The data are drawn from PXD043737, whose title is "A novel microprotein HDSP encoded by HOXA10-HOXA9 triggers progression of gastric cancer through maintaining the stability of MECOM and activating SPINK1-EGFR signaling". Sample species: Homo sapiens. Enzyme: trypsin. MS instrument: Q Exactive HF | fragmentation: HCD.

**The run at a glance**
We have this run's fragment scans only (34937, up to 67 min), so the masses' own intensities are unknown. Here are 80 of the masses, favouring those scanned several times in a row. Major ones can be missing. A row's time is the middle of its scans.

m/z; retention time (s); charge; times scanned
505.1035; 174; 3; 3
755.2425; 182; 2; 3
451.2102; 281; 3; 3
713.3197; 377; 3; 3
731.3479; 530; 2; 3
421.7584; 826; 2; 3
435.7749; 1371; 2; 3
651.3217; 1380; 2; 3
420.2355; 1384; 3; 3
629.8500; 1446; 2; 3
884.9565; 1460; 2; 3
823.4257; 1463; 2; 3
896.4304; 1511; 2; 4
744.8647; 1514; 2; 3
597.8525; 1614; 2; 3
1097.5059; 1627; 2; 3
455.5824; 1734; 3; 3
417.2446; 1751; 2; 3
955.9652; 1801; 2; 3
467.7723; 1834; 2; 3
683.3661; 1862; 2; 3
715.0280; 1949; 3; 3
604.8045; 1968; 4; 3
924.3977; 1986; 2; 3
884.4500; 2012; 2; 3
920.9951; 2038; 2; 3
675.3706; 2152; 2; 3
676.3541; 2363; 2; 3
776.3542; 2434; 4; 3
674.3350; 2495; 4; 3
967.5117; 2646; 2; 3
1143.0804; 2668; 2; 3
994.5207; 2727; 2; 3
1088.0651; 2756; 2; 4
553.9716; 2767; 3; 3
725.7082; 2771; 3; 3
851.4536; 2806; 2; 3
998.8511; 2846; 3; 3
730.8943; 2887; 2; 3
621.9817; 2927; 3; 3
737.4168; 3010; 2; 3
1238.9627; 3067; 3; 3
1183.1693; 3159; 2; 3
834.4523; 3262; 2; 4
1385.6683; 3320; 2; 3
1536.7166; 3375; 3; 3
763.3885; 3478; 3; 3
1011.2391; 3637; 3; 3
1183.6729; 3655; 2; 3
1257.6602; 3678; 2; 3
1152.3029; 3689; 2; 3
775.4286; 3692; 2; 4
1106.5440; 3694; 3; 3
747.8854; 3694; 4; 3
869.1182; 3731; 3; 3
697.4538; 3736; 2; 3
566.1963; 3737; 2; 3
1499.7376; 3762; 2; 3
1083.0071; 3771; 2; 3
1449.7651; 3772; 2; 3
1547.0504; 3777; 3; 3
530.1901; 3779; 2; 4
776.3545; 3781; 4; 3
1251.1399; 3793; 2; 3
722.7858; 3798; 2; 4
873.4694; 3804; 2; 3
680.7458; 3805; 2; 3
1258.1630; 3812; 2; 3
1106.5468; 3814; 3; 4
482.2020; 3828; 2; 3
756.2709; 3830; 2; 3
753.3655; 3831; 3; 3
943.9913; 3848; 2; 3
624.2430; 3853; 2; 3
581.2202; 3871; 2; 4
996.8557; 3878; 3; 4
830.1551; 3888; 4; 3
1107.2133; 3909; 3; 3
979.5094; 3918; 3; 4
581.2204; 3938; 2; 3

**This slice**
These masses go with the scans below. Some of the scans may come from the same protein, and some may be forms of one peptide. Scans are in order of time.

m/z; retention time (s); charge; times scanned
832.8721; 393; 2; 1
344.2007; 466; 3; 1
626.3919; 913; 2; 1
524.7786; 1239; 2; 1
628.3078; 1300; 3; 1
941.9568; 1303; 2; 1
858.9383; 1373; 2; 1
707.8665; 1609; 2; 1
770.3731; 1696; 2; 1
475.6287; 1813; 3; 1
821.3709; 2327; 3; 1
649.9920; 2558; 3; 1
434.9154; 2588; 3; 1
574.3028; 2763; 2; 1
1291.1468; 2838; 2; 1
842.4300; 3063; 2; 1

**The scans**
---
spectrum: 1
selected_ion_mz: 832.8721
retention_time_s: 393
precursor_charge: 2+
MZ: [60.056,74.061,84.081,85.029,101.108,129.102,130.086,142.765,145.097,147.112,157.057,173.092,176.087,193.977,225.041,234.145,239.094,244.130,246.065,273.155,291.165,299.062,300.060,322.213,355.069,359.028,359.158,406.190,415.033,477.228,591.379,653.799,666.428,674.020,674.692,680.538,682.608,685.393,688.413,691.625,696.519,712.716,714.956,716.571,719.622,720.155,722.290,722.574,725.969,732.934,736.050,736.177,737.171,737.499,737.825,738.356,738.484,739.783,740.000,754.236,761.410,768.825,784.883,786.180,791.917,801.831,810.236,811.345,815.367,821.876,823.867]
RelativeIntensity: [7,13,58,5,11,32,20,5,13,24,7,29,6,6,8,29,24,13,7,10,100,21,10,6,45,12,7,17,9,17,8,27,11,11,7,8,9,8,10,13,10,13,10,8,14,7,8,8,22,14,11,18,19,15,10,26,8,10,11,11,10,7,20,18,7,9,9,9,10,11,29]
Peak assignments:
y1 +K 147.112
y2 +S 234.145
y3 +G 291.165
y4 +D 406.190
y5 +A 477.228
y12^2 653.799
b2 +TA 173.092
b3 +A 244.130
b4 +D 359.158
y1-H2O 129.102
y1-NH3 130.086
y3-H2O 273.155
y14-H2O^2 737.825
a1 74.061
a2 145.097
prec-H2O^2 823.867
immonium K-NH3 84.081
immonium K 101.108
Top hit: TAADKDRGEEDADGSK
Posterior probability: 99%
Other candidates: none
Source protein: Eukaryotic translation initiation factor 4 gamma 1 (EIF4G1, Q04637)

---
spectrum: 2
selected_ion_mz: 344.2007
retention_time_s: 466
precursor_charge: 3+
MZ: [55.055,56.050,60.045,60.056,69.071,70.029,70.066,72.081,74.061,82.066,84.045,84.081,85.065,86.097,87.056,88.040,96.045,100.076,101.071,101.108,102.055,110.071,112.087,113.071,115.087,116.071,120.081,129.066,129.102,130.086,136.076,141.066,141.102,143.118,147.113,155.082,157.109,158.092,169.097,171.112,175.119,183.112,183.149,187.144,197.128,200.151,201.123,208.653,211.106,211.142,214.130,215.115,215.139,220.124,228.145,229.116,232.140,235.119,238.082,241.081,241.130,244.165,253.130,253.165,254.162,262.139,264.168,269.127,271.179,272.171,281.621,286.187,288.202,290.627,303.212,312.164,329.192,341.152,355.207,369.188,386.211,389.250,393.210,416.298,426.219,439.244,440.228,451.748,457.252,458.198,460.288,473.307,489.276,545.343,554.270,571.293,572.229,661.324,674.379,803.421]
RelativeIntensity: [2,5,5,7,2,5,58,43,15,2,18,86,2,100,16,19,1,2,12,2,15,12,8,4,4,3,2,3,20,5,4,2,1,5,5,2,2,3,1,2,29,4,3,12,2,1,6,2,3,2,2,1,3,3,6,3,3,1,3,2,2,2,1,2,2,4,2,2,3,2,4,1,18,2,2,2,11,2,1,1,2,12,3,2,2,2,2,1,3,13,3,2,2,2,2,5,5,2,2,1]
Peak assignments:
y1 +K 147.113
y1^2 74.061
y2 +R 303.212
y3 +L 416.298
y3^2 208.653
y4 +E 545.343
y5 +E 674.379
y6 +E 803.421
y7^2 +V 451.748
y1-H2O 129.102
y1-NH3 130.086
y2-NH3 286.187
y4-H2O^2 264.168
y6-H2O^2 393.210
b2-NH3 211.142
b4-NH3^2 235.119
a1 101.108
immonium V 72.081
immonium E-H2O 84.045
immonium K-NH3 84.081
immonium L/I 86.097
immonium E 102.055
immonium R-NH3 112.087
Top hit: KVEEELRK
Posterior probability: 99%
Other candidates: none
Source protein: General transcription factor 3C polypeptide 5 (GTF3C5, Q9Y5Q8)

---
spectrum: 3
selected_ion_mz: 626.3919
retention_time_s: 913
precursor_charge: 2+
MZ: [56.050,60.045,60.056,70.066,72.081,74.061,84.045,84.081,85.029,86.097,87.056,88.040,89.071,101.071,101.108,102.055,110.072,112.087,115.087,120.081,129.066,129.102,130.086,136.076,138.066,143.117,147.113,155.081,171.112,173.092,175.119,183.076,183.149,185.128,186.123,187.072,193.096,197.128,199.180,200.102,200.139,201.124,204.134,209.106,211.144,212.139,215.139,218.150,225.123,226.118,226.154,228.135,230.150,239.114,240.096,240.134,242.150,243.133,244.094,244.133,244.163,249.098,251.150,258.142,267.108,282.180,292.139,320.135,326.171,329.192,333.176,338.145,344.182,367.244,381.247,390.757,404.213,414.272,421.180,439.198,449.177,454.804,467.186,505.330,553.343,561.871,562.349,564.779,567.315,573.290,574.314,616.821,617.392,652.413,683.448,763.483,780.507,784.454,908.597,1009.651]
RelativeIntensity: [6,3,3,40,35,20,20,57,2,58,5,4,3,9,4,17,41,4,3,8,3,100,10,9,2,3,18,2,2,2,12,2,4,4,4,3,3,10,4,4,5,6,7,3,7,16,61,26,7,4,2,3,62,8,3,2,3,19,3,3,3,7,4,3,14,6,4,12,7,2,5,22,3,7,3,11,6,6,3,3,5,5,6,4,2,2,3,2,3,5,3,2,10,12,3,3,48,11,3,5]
Peak assignments:
y1 +K 147.113
y2 +G 204.134
y4 +PL 414.272
y6 +LR 683.448
y7 +P 780.507
y7^2 390.757
y8 +K 908.597
y8^2 454.804
y9 +T 1009.651
y9^2 505.330
y10^2 +I 561.871
b2 +EI 243.133
b3 +T 344.182
b10^2 553.343
y1-H2O 129.102
y1-NH3 130.086
y2-H2O 186.123
y7-NH3 763.483
b2-H2O 225.123
b3-H2O 326.171
a1 102.055
a2 215.139
prec-H2O^2 617.392
int(PLR) 367.244
immonium P 70.066
immonium T 74.061
immonium E-H2O 84.045
immonium K-NH3 84.081
immonium L/I 86.097
immonium K 101.108
immonium R-NH3 112.087
Top hit: EITKPLRPLGK
Posterior probability: 99%
Other candidates: none
Source protein: Eukaryotic translation initiation factor 4 gamma 1 (EIF4G1, Q04637)
Looks chimeric with: EAHEPLAVADAK (2+, m/z 625.82): y2 218.150, y3 333.176, b3 338.145, y4 404.213, b4 467.186, y8 784.454

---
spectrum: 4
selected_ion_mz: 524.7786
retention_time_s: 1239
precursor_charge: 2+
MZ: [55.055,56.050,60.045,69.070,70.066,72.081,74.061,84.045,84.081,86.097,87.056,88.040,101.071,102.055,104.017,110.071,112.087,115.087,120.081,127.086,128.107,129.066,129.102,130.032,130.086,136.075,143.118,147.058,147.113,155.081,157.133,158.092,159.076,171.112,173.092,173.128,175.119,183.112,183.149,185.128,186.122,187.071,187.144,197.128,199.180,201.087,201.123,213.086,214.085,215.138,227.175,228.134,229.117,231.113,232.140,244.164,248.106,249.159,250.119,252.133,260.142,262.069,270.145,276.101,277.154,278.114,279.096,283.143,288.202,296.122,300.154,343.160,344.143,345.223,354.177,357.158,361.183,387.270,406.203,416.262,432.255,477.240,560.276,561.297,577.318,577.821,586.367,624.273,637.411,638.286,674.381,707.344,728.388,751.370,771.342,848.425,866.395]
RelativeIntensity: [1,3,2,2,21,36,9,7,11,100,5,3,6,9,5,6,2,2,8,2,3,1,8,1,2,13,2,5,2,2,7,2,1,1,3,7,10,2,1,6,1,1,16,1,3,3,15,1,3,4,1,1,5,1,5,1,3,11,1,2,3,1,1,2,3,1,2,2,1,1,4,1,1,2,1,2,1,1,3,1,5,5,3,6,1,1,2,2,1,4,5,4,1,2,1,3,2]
Peak assignments:
y1 +R 175.119
y2 +L 288.202
y3 +G 345.223
y4 +S 432.255
y5 +E 561.297
y6 +L 674.381
y7 +C(pam) 848.425
b2 +VT 201.123
y1-NH3 158.092
b2-H2O 183.112
b3-H2O 357.158
a2 173.128
int(GL-CO) 143.118
int(GL) 171.112
int(TC(pam)-CO) 248.106
int(TC(pam)) 276.101
immonium S 60.045
immonium V 72.081
immonium T 74.061
immonium E-H2O 84.045
immonium L/I 86.097
immonium E 102.055
immonium R-NH3 112.087
Top hit: VTC(pam)LESGLR
Posterior probability: 99%
Other candidates: none
Source protein: Mitochondrial-processing peptidase subunit beta (PMPCB, O75439)
Looks chimeric with: IYFM(ox)AGSSR (2+, m/z 524.25): b2 277.154, y4 406.203, y5 477.240, y6 624.273, y7 771.342

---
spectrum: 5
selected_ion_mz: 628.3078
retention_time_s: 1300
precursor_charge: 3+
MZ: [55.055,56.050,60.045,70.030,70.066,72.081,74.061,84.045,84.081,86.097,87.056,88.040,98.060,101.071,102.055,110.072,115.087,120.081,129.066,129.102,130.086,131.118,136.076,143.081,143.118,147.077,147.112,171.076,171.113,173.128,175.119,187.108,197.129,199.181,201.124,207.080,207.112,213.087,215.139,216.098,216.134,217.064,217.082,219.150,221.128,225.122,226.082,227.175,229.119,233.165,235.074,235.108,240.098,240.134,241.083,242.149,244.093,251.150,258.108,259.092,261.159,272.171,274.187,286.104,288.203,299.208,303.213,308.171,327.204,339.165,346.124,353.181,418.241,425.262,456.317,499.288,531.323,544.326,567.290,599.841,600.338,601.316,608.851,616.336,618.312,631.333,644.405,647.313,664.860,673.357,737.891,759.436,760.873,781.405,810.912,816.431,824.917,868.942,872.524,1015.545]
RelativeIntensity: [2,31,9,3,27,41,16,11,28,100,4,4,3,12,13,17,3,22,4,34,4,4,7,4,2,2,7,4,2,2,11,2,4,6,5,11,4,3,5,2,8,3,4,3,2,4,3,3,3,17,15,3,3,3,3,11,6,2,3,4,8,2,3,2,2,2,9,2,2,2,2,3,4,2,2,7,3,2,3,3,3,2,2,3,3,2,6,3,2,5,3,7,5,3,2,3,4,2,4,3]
Peak assignments:
y1 +K 147.112
y1^2 74.061
y2 +R 303.213
y3 +D 418.241
y4 +L 531.323
y5 +L 644.405
y6 +D 759.436
y7 +I 872.524
y9^2 +SK 544.326
y10^2 +E 608.851
y12^2 +EE 737.891
y13^2 +S 781.405
y14^2 +S 824.917
b2 +M(ox)S 235.074
y1-H2O 129.102
y1-NH3 130.086
y10-H2O^2 599.841
y10-NH3^2 600.338
y11-NH3^2 664.860
b2-CH4SO 171.076
b2-H2O 217.064
b3-CH4SO 258.108
a2 207.080
int(SEE) 346.124
immonium S 60.045
immonium E-H2O 84.045
immonium K-NH3 84.081
immonium L/I 86.097
immonium D 88.040
immonium E 102.055
Top hit: M(ox)SSSEEESKIDLLDRK
Posterior probability: 99%
Other candidates: none
Source protein: Tyrosine--tRNA ligase, cytoplasmic (YARS1, P54577)

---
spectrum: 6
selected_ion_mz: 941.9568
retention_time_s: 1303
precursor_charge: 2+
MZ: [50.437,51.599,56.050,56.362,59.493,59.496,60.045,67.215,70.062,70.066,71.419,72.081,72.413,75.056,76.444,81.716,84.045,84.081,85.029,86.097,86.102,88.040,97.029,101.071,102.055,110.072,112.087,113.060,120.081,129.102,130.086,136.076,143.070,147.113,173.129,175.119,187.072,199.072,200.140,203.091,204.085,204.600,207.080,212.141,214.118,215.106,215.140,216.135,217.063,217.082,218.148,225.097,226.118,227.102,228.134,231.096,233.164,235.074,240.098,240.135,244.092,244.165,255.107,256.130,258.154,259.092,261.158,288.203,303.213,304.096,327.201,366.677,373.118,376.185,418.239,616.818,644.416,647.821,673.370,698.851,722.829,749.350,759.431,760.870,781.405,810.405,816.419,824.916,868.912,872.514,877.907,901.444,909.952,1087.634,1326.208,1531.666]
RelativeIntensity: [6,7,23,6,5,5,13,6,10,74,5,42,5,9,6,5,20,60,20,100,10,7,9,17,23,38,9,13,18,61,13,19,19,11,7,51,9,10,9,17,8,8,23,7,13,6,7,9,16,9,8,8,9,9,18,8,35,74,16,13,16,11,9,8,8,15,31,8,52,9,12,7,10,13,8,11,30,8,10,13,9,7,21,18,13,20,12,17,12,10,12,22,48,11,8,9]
The same neutral mass as scan 5, in a different charge state and at about the same time. Recurring here: that scan's y1, y2, y3, y5, y6, y7, y13^2 and y14^2.
Peak assignments:
y1 +K 147.113
y2 +R 303.213
y3 +D 418.239
y5 +LL 644.416
y6 +D 759.431
y7 +I 872.514
y9 +SK 1087.634
y11^2 +EE 673.370
y13^2 +SE 781.405
y14^2 +S 824.916
b2 +M(ox)S 235.074
b15^2 868.912
y1-H2O 129.102
y1-NH3 130.086
y14-NH3^2 816.419
b2-H2O 217.063
b3-H2O 304.096
a2 207.080
prec-CH4SO^2 909.952
immonium S 60.045
immonium E-H2O 84.045
immonium K-NH3 84.081
immonium L/I 86.097
immonium D 88.040
immonium E 102.055
immonium R-NH3 112.087
Top hit: M(ox)SSSEEESKIDLLDRK
Posterior probability: 99%
Other candidates: none
Source protein: Tyrosine--tRNA ligase, cytoplasmic (YARS1, P54577)

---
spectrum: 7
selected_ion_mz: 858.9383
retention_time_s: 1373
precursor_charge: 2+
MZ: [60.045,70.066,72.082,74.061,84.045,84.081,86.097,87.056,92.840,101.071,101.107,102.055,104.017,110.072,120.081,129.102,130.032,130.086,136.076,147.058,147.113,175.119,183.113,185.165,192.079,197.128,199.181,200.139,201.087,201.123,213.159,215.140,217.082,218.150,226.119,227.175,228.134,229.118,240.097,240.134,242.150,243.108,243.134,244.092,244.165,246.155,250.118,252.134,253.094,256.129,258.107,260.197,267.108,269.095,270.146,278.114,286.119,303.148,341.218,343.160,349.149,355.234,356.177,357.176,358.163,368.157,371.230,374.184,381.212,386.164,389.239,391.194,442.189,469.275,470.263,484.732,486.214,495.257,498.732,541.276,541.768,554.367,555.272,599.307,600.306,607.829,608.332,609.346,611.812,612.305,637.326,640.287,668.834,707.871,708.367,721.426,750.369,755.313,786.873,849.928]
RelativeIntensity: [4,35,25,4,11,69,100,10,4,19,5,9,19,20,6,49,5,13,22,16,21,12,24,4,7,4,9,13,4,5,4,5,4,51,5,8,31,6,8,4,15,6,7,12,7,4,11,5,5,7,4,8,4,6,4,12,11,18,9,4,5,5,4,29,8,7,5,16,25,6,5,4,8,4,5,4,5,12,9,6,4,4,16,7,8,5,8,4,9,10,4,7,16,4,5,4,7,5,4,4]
Peak assignments:
y1 +K 147.113
y2 +A 218.150
y3 +Y 381.212
y4 +N 495.257
y5 +L 608.332
y6 +L 721.426
y10^2 607.829
y12^2 +AE 707.871
b2 +C(pam)K 303.148
b3 +A 374.184
b5 +EH 640.287
b6 +D 755.313
b7^2 +Q 442.189
b8^2 +L 498.732
b9^2 +L 555.272
b10^2 +L 611.812
b11^2 +N 668.834
b12^2 +Y 750.369
y1-H2O 129.102
y1-NH3 130.086
y2-H2O 200.139
y2-NH3 201.123
b2-NH3 286.119
b3-H2O 356.177
a1 147.058
prec-H2O^2 849.928
int(LLN) 341.218
int(NYA) 349.149
int(QLL) 355.234
int(DQL) 357.176
int(LNY) 391.194
int(DQLL) 470.263
immonium E-H2O 84.045
immonium K-NH3 84.081
immonium L/I 86.097
immonium N 87.056
immonium Q 101.071
immonium K 101.107
immonium E 102.055
immonium H 110.072
immonium Y 136.076
y12^2 isotope 708.367
Top hit: C(pam)KAEHDQLLLNYAK
Posterior probability: 99%
Other candidates: none
Source protein: Lamin-B1 (LMNB1, P20700)

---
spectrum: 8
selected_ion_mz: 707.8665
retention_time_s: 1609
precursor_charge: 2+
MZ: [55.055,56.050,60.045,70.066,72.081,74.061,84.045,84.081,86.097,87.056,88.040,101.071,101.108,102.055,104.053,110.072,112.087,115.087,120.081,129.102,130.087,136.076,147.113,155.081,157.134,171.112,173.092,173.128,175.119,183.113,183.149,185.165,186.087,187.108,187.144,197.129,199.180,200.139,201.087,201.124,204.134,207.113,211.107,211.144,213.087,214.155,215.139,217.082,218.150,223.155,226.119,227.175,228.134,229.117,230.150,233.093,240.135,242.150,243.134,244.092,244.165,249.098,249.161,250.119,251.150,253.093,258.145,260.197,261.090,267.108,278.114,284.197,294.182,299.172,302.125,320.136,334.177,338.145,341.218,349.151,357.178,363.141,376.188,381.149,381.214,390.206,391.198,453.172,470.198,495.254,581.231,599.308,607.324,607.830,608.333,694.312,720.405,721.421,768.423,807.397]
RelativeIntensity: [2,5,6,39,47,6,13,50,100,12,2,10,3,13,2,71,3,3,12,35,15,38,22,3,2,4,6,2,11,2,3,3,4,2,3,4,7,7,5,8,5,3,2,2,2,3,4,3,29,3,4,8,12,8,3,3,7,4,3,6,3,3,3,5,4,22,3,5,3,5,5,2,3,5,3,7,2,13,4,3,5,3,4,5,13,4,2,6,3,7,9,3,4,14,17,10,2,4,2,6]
Compared with scan 7, this peptide measures about 302.14 Da lighter. Recurring here: scan 7's y1, y2, y3, y4, y5, y6 and y10^2. Shifted by that mass: that scan's b5 to 338.145 (b3 here), b6 to 453.172 (b4 here).
Peak assignments:
y1 +K 147.113
y2 +A 218.150
y3 +Y 381.214
y4 +N 495.254
y5 +L 608.333
y6 +L 721.421
y10^2 607.830
b2 +AE 201.087
b3 +H 338.145
b4 +D 453.172
b5 +Q 581.231
b6 +L 694.312
b7 +L 807.397
y1-H2O 129.102
y1-NH3 130.087
y2-H2O 200.139
y2-NH3 201.124
b3-H2O 320.136
a2 173.092
int(LL-CO) 199.180
int(QL-CO) 214.155
int(LL) 227.175
int(LN) 228.134
int(QL) 242.150
int(DQ) 244.092
int(EH-H2O) 249.098
int(NY-CO) 250.119
int(HD) 253.093
int(EH) 267.108
int(NY) 278.114
int(LLN) 341.218
int(NYA) 349.151
int(DQL) 357.178
int(HDQ) 381.149
int(LNY) 391.198
immonium E-H2O 84.045
immonium K-NH3 84.081
immonium L/I 86.097
immonium N 87.056
immonium D 88.040
immonium Q 101.071
immonium K 101.108
immonium E 102.055
immonium H 110.072
immonium Y 136.076
Top hit: AEHDQLLLNYAK
Posterior probability: 99%
Other candidates: none
Source protein: Lamin-B1 (LMNB1, P20700)

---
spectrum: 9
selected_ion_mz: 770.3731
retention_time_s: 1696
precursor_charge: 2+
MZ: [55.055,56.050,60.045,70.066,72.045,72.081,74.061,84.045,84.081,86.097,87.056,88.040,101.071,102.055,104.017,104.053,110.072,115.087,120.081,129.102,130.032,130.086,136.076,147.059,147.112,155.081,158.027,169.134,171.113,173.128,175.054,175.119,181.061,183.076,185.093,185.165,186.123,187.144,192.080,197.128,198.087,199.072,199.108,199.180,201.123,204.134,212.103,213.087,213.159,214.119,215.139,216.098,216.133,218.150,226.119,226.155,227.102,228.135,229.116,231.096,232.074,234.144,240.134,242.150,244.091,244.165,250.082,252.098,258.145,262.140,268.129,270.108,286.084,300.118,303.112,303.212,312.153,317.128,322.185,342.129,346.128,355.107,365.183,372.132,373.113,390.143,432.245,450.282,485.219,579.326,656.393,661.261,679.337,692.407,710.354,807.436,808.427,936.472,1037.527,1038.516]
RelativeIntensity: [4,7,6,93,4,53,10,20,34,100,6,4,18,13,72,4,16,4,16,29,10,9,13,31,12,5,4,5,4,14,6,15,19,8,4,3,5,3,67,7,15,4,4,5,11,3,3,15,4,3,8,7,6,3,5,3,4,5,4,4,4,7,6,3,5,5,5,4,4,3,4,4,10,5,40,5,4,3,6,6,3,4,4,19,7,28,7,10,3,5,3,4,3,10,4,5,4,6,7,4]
Peak assignments:
y1 +K 147.112
y2 +R 303.212
y3 +F 450.282
y4 +E 579.326
y5 +L 692.407
y6 +D 807.436
y7 +E 936.472
y8 +T 1037.527
b2 +C(pam)Q 303.112
b3 +S 390.143
y1-H2O 129.102
y1-NH3 130.086
b2-NH3 286.084
b3-H2O 372.132
b3-NH3 373.113
b4-H2O 485.219
a1 147.059
immonium S 60.045
immonium T 74.061
immonium E-H2O 84.045
immonium K-NH3 84.081
immonium L/I 86.097
immonium D 88.040
immonium Q 101.071
immonium E 102.055
immonium F 120.081
Top hit: C(pam)QSLTEDLEFRK
Posterior probability: 99%
Other candidates: none
Source protein: Lamin-B1 (LMNB1, P20700)

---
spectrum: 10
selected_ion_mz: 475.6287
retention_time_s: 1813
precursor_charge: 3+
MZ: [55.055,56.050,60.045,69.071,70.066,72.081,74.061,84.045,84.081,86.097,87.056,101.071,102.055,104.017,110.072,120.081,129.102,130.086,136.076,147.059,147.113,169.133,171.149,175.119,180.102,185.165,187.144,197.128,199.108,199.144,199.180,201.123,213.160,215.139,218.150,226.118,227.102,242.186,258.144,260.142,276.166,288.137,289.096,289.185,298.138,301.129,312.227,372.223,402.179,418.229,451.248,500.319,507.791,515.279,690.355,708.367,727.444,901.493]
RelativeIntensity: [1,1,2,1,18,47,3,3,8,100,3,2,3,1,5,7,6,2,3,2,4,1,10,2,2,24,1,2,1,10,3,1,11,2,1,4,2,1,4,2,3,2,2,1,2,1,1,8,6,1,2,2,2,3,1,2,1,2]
Peak assignments:
y1 +K 147.113
y1^2 74.061
y3 +PQ 372.223
y4 +K 500.319
y6 +NL 727.444
y7 +C(pam) 901.493
y7^2 451.248
y8^2 +L 507.791
b2 +LV 213.160
b3 +V 312.227
y1-H2O 129.102
y1-NH3 130.086
y2-NH3 258.144
a2 185.165
int(VV-CO) 171.149
int(VV) 199.144
int(PQ) 226.118
int(LK) 242.186
int(LC(pam)-CO) 260.142
int(LC(pam)) 288.137
int(C(pam)N) 289.096
immonium P 70.066
immonium V 72.081
immonium Q-NH3 84.045
immonium K-NH3 84.081
immonium L/I 86.097
immonium N 87.056
immonium Q 101.071
Top hit: LVVVLC(pam)NLKPQK
Posterior probability: 99%
Other candidates: none
Source protein: Tyrosine--tRNA ligase, cytoplasmic (YARS1, P54577)
Looks chimeric with: TYHYFSLPEAAK (3+, m/z 476.24): y2 218.150, y3 289.185, b3 402.179, y4 418.229, y5 515.279

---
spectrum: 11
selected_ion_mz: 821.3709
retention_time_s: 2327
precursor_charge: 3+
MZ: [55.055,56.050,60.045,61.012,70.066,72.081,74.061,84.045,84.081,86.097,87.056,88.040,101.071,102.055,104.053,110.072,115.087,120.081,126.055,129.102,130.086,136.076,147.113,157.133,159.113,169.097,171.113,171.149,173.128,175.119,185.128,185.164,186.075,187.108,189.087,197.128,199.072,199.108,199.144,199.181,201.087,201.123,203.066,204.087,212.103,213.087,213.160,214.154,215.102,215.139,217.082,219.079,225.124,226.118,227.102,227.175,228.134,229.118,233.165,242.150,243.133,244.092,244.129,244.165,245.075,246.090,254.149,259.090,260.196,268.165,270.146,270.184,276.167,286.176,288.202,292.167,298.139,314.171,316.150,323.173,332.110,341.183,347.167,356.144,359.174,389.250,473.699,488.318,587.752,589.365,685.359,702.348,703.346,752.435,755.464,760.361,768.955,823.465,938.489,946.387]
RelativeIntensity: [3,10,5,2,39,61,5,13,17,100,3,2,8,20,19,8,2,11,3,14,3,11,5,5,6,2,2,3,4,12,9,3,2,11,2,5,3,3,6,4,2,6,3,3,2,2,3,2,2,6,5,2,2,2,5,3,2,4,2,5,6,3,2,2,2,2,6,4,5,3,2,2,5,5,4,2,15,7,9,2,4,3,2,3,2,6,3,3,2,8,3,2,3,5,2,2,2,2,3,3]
Peak assignments:
y1 +R 175.119
y2 +T 276.167
y3 +L 389.250
y4 +V 488.318
y5 +T 589.365
y6 +Y 752.435
y7 +A 823.465
y8 +D 938.489
b7 946.387
b7^2 473.699
b9^2 +VE 587.752
int(SED) 332.110
immonium S 60.045
immonium V 72.081
immonium T 74.061
immonium E-H2O 84.045
immonium L/I 86.097
immonium D 88.040
immonium E 102.055
immonium M 104.053
immonium Y 136.076
Top hit: IRC(pam)EEEDVEMSEDAYTVLTR with an M+3 precursor
Posterior probability: 95%
Other candidates: none
Source protein: RuvB-like 2 (RUVBL2, Q9Y230)

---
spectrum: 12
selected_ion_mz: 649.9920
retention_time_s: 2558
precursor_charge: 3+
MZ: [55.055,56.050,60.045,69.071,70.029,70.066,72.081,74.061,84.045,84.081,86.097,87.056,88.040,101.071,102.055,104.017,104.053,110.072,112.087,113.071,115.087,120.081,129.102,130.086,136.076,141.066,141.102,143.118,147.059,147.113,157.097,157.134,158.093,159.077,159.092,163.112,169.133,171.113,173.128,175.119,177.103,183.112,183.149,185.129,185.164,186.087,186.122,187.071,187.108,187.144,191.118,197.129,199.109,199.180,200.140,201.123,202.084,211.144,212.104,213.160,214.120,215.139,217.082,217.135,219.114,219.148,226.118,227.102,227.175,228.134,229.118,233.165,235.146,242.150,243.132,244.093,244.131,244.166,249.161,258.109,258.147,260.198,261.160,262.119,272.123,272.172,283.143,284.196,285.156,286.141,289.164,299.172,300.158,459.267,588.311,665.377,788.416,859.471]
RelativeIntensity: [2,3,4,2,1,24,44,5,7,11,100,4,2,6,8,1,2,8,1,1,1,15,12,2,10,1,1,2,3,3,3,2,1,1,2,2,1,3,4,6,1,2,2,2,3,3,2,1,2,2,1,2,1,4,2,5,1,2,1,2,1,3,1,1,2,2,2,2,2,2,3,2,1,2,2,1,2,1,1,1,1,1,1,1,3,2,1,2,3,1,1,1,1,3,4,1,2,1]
Peak assignments:
y1 +R 175.119
y2 +N 289.164
y4 +GI 459.267
y5 +E 588.311
y7 +SI 788.416
y8 +A 859.471
b2 +GV 157.097
b3 +E 286.141
y1-NH3 158.093
a2 129.102
a3 258.147
int(AS-H2O) 141.066
int(GI-CO) 143.118
int(AS) 159.077
int(GI) 171.113
int(SI-CO) 173.128
int(SI-H2O) 183.112
int(QG) 186.087
int(EG) 187.071
int(LL-CO) 199.180
int(IN-CO) 200.140
int(SI) 201.123
int(IE-CO) 215.139
int(ES) 217.082
int(LL) 227.175
int(IN) 228.134
int(VE) 229.118
int(IE) 243.132
int(GIN) 285.156
int(IEG) 300.158
immonium S 60.045
immonium V 72.081
immonium E-H2O 84.045
immonium L/I 86.097
immonium N 87.056
immonium Q 101.071
immonium E 102.055
immonium M 104.053
immonium R-NH3 112.087
Top hit: GVESQGMLLC(pam)ASIEGINR
Posterior probability: 90%
Other candidates: none
Source protein: Tyrosine--tRNA ligase, cytoplasmic (YARS1, P54577)

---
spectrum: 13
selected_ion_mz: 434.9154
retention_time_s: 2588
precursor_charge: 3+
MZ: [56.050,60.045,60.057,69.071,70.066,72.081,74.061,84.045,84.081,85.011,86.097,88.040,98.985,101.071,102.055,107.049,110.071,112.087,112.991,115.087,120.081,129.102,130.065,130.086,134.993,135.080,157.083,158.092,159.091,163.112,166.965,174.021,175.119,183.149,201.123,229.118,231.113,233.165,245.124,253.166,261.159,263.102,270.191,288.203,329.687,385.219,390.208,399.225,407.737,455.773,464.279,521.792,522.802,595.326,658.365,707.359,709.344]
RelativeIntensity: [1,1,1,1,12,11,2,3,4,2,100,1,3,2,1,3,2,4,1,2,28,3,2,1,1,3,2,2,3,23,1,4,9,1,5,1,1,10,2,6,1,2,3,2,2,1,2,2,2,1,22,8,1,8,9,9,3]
Peak assignments:
y1 +R 175.119
y5 658.365
y5^2 329.687
y6^2 +R 407.737
y7^2 +I 464.279
y8^2 +D 521.792
y9^2 +F 595.326
b2 +LF 261.159
y1-NH3 158.092
y2-NH3 245.124
y6-NH3^2 399.225
a2 233.165
int(DI-CO) 201.123
int(DI) 229.118
int(FD) 263.102
int(IR) 270.191
int(DIR) 385.219
immonium S 60.045
immonium P 70.066
immonium L/I 86.097
immonium D 88.040
immonium R-NH3 112.087
immonium F 120.081
immonium W 159.091
Top hit: LFDIRPIWSR
Posterior probability: 99%
Other candidates: none
Source protein: General transcription factor 3C polypeptide 5 (GTF3C5, Q9Y5Q8)

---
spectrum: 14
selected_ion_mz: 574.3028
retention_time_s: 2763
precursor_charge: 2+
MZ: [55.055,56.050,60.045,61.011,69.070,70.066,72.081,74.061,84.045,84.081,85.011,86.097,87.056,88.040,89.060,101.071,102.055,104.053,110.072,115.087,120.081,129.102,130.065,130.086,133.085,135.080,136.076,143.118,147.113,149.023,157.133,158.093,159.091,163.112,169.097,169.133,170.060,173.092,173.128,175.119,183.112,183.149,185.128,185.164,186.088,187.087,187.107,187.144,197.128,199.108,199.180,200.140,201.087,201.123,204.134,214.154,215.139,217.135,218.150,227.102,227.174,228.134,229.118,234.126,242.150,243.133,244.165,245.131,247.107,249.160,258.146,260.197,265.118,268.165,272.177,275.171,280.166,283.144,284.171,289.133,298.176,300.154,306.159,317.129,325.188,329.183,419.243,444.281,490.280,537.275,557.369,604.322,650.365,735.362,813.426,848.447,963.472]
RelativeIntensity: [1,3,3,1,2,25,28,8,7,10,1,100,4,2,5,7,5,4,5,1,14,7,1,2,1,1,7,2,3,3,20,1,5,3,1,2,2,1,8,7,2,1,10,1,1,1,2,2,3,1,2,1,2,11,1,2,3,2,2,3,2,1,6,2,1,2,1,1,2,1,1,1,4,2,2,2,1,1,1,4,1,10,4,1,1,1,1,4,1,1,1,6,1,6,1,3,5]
Peak assignments:
y1 +R 175.119
y2 +M 306.159
y3 +L 419.243
y4 +A 490.280
y5 +N 604.322
y6 +M 735.362
y7 +L 848.447
y8 +D 963.472
b2 +AI 185.128
b3 +D 300.154
y1-NH3 158.093
y2-NH3 289.133
a2 157.133
int(NA) 186.088
int(ID-CO) 201.123
int(LM-CO) 217.135
int(ID) 229.118
int(LM) 245.131
int(MNA) 317.129
immonium L/I 86.097
immonium N 87.056
immonium D 88.040
immonium M 104.053
Top hit: AIDLMNALMR
Posterior probability: 99%
Other candidates: none
Source protein: Spermatid perinuclear RNA-binding protein (STRBP, Q96SI9)

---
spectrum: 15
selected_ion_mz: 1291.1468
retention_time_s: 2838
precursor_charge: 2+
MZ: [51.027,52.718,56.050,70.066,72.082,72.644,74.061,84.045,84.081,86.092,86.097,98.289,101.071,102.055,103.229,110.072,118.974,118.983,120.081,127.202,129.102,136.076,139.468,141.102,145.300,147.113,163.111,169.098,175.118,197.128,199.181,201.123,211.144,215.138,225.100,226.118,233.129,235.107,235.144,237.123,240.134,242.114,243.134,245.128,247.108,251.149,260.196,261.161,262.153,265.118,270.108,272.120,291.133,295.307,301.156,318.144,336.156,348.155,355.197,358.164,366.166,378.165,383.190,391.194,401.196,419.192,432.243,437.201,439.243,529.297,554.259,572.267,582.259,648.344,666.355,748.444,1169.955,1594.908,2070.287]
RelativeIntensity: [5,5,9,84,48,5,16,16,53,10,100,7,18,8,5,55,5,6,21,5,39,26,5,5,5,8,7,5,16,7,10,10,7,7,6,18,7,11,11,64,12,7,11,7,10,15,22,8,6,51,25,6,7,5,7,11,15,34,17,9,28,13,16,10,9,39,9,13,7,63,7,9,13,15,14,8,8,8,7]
Peak assignments:
y1 +K 147.113
y2 +L 260.196
y4 +GD 432.243
y5 +P 529.297
y6 +H 666.355
b2 +TY 265.118
b3 +T 366.166
b4 +A 437.201
y1-H2O 129.102
y6-H2O 648.344
b2-H2O 247.108
b3-H2O 348.155
b4-H2O 419.192
b5-H2O 582.259
a1 74.061
a2 237.123
int(LE-CO) 215.138
int(AY) 235.107
int(LE) 243.134
int(PGD) 270.108
int(YTA-H2O) 318.144
int(YTA) 336.156
int(YVD) 378.165
int(PGDL) 383.190
int(KDF) 391.194
immonium P 70.066
immonium V 72.082
immonium E-H2O 84.045
immonium K-NH3 84.081
immonium L/I 86.097
immonium E 102.055
immonium H 110.072
immonium F 120.081
immonium Y 136.076
Top hit: TYTAYVDLEKDFAAEVVHPGDLK
Posterior probability: 90%
Other candidates: none
Source protein: Tyrosine--tRNA ligase, cytoplasmic (YARS1, P54577)

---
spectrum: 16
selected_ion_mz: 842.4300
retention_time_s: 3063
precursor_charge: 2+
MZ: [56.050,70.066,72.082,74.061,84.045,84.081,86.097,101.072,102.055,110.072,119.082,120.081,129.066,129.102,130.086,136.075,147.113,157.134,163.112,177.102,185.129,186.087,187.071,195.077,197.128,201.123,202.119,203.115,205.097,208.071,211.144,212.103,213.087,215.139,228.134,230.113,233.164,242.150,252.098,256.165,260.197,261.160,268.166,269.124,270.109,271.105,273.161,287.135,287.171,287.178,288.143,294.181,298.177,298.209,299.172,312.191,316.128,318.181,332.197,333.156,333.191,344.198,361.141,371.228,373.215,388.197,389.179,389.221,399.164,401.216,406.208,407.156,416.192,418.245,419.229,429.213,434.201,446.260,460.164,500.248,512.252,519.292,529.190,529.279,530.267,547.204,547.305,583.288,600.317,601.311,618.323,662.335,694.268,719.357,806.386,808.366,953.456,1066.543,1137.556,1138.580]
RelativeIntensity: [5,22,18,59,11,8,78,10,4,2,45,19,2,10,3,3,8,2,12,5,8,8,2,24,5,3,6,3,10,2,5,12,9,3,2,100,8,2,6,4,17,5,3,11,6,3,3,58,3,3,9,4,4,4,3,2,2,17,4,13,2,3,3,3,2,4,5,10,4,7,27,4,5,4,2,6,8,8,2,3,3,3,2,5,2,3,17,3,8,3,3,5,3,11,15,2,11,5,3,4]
Peak assignments:
y1 +K 147.113
y2 +I 260.197
y4 +GE 446.260
y5 +T 547.305
y6 +D 662.335
y7 +G 719.357
y8 +S 806.386
y9 +F 953.456
y10 +L 1066.543
b2 +TQ 230.113
b3 +G 287.135
b4 +F 434.201
b6 +LA 618.323
b11 1137.556
y1-H2O 129.102
y1-NH3 130.086
y3-H2O 371.228
b2-H2O 212.103
b2-NH3 213.087
b3-H2O 269.124
b3-NH3 270.109
b4-H2O 416.192
b5-H2O 529.279
b6-H2O 600.317
a1 74.061
a2 202.119
a4 406.208
int(LA-CO) 157.134
int(GF-CO) 177.102
int(LA) 185.129
int(QG) 186.087
int(GE) 187.071
int(GF) 205.097
int(FL-CO) 233.164
int(FL) 261.160
int(GFL) 318.181
int(FLA) 332.197
int(QGF) 333.156
int(GFLA) 389.221
int(FSGD) 407.156
int(ALFS) 419.229
immonium E-H2O 84.045
immonium K-NH3 84.081
immonium L/I 86.097
immonium Q 101.072
immonium E 102.055
immonium F 120.081
Top hit: TQGFLALFSGDTGEIK
Posterior probability: 99%
Other candidates: none
Source protein: RuvB-like 2 (RUVBL2, Q9Y230)

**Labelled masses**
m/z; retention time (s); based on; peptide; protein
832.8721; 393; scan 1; TAADKDRGEEDADGSK; EIF4G1
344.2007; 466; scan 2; KVEEELRK; GTF3C5
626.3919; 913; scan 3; EITKPLRPLGK; EIF4G1
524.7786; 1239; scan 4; VTC(pam)LESGLR; PMPCB
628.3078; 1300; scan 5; M(ox)SSSEEESKIDLLDRK; YARS1
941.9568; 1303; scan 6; M(ox)SSSEEESKIDLLDRK; YARS1
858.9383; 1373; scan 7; C(pam)KAEHDQLLLNYAK; LMNB1
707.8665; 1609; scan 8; AEHDQLLLNYAK; LMNB1
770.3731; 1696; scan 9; C(pam)QSLTEDLEFRK; LMNB1
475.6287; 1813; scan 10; LVVVLC(pam)NLKPQK; YARS1
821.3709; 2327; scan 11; IRC(pam)EEEDVEMSEDAYTVLTR with an M+3 precursor; RUVBL2
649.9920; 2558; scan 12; GVESQGMLLC(pam)ASIEGINR; YARS1
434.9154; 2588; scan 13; LFDIRPIWSR; GTF3C5
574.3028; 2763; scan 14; AIDLMNALMR; STRBP
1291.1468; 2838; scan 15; TYTAYVDLEKDFAAEVVHPGDLK; YARS1
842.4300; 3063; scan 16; TQGFLALFSGDTGEIK; RUVBL2

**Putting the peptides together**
- Scans 1 and 3: 2 peptides of Eukaryotic translation initiation factor 4 gamma 1 (EIF4G1, Q04637). These scans cover residues 741-756 and 1361-1371 of its 1599 residues.
- Scans 2 and 13: 2 peptides of General transcription factor 3C polypeptide 5 (GTF3C5, Q9Y5Q8). These scans cover residues 249-266 of its 519 residues.
- Scans 5, 6, 10, 12 and 15: 4 peptides of Tyrosine--tRNA ligase, cytoplasmic (YARS1, P54577). These scans cover residues 223-238, 288-310, 419-430 and 433-450 of its 528 residues.
- Scans 7, 8 and 9: 3 peptides of Lamin-B1 (LMNB1, P20700). These scans cover residues 110-123 and 198-209 of its 586 residues.
- Scans 11 and 16: 2 peptides of RuvB-like 2 (RUVBL2, Q9Y230). These scans cover residues 254-269 and 373-392 of its 463 residues.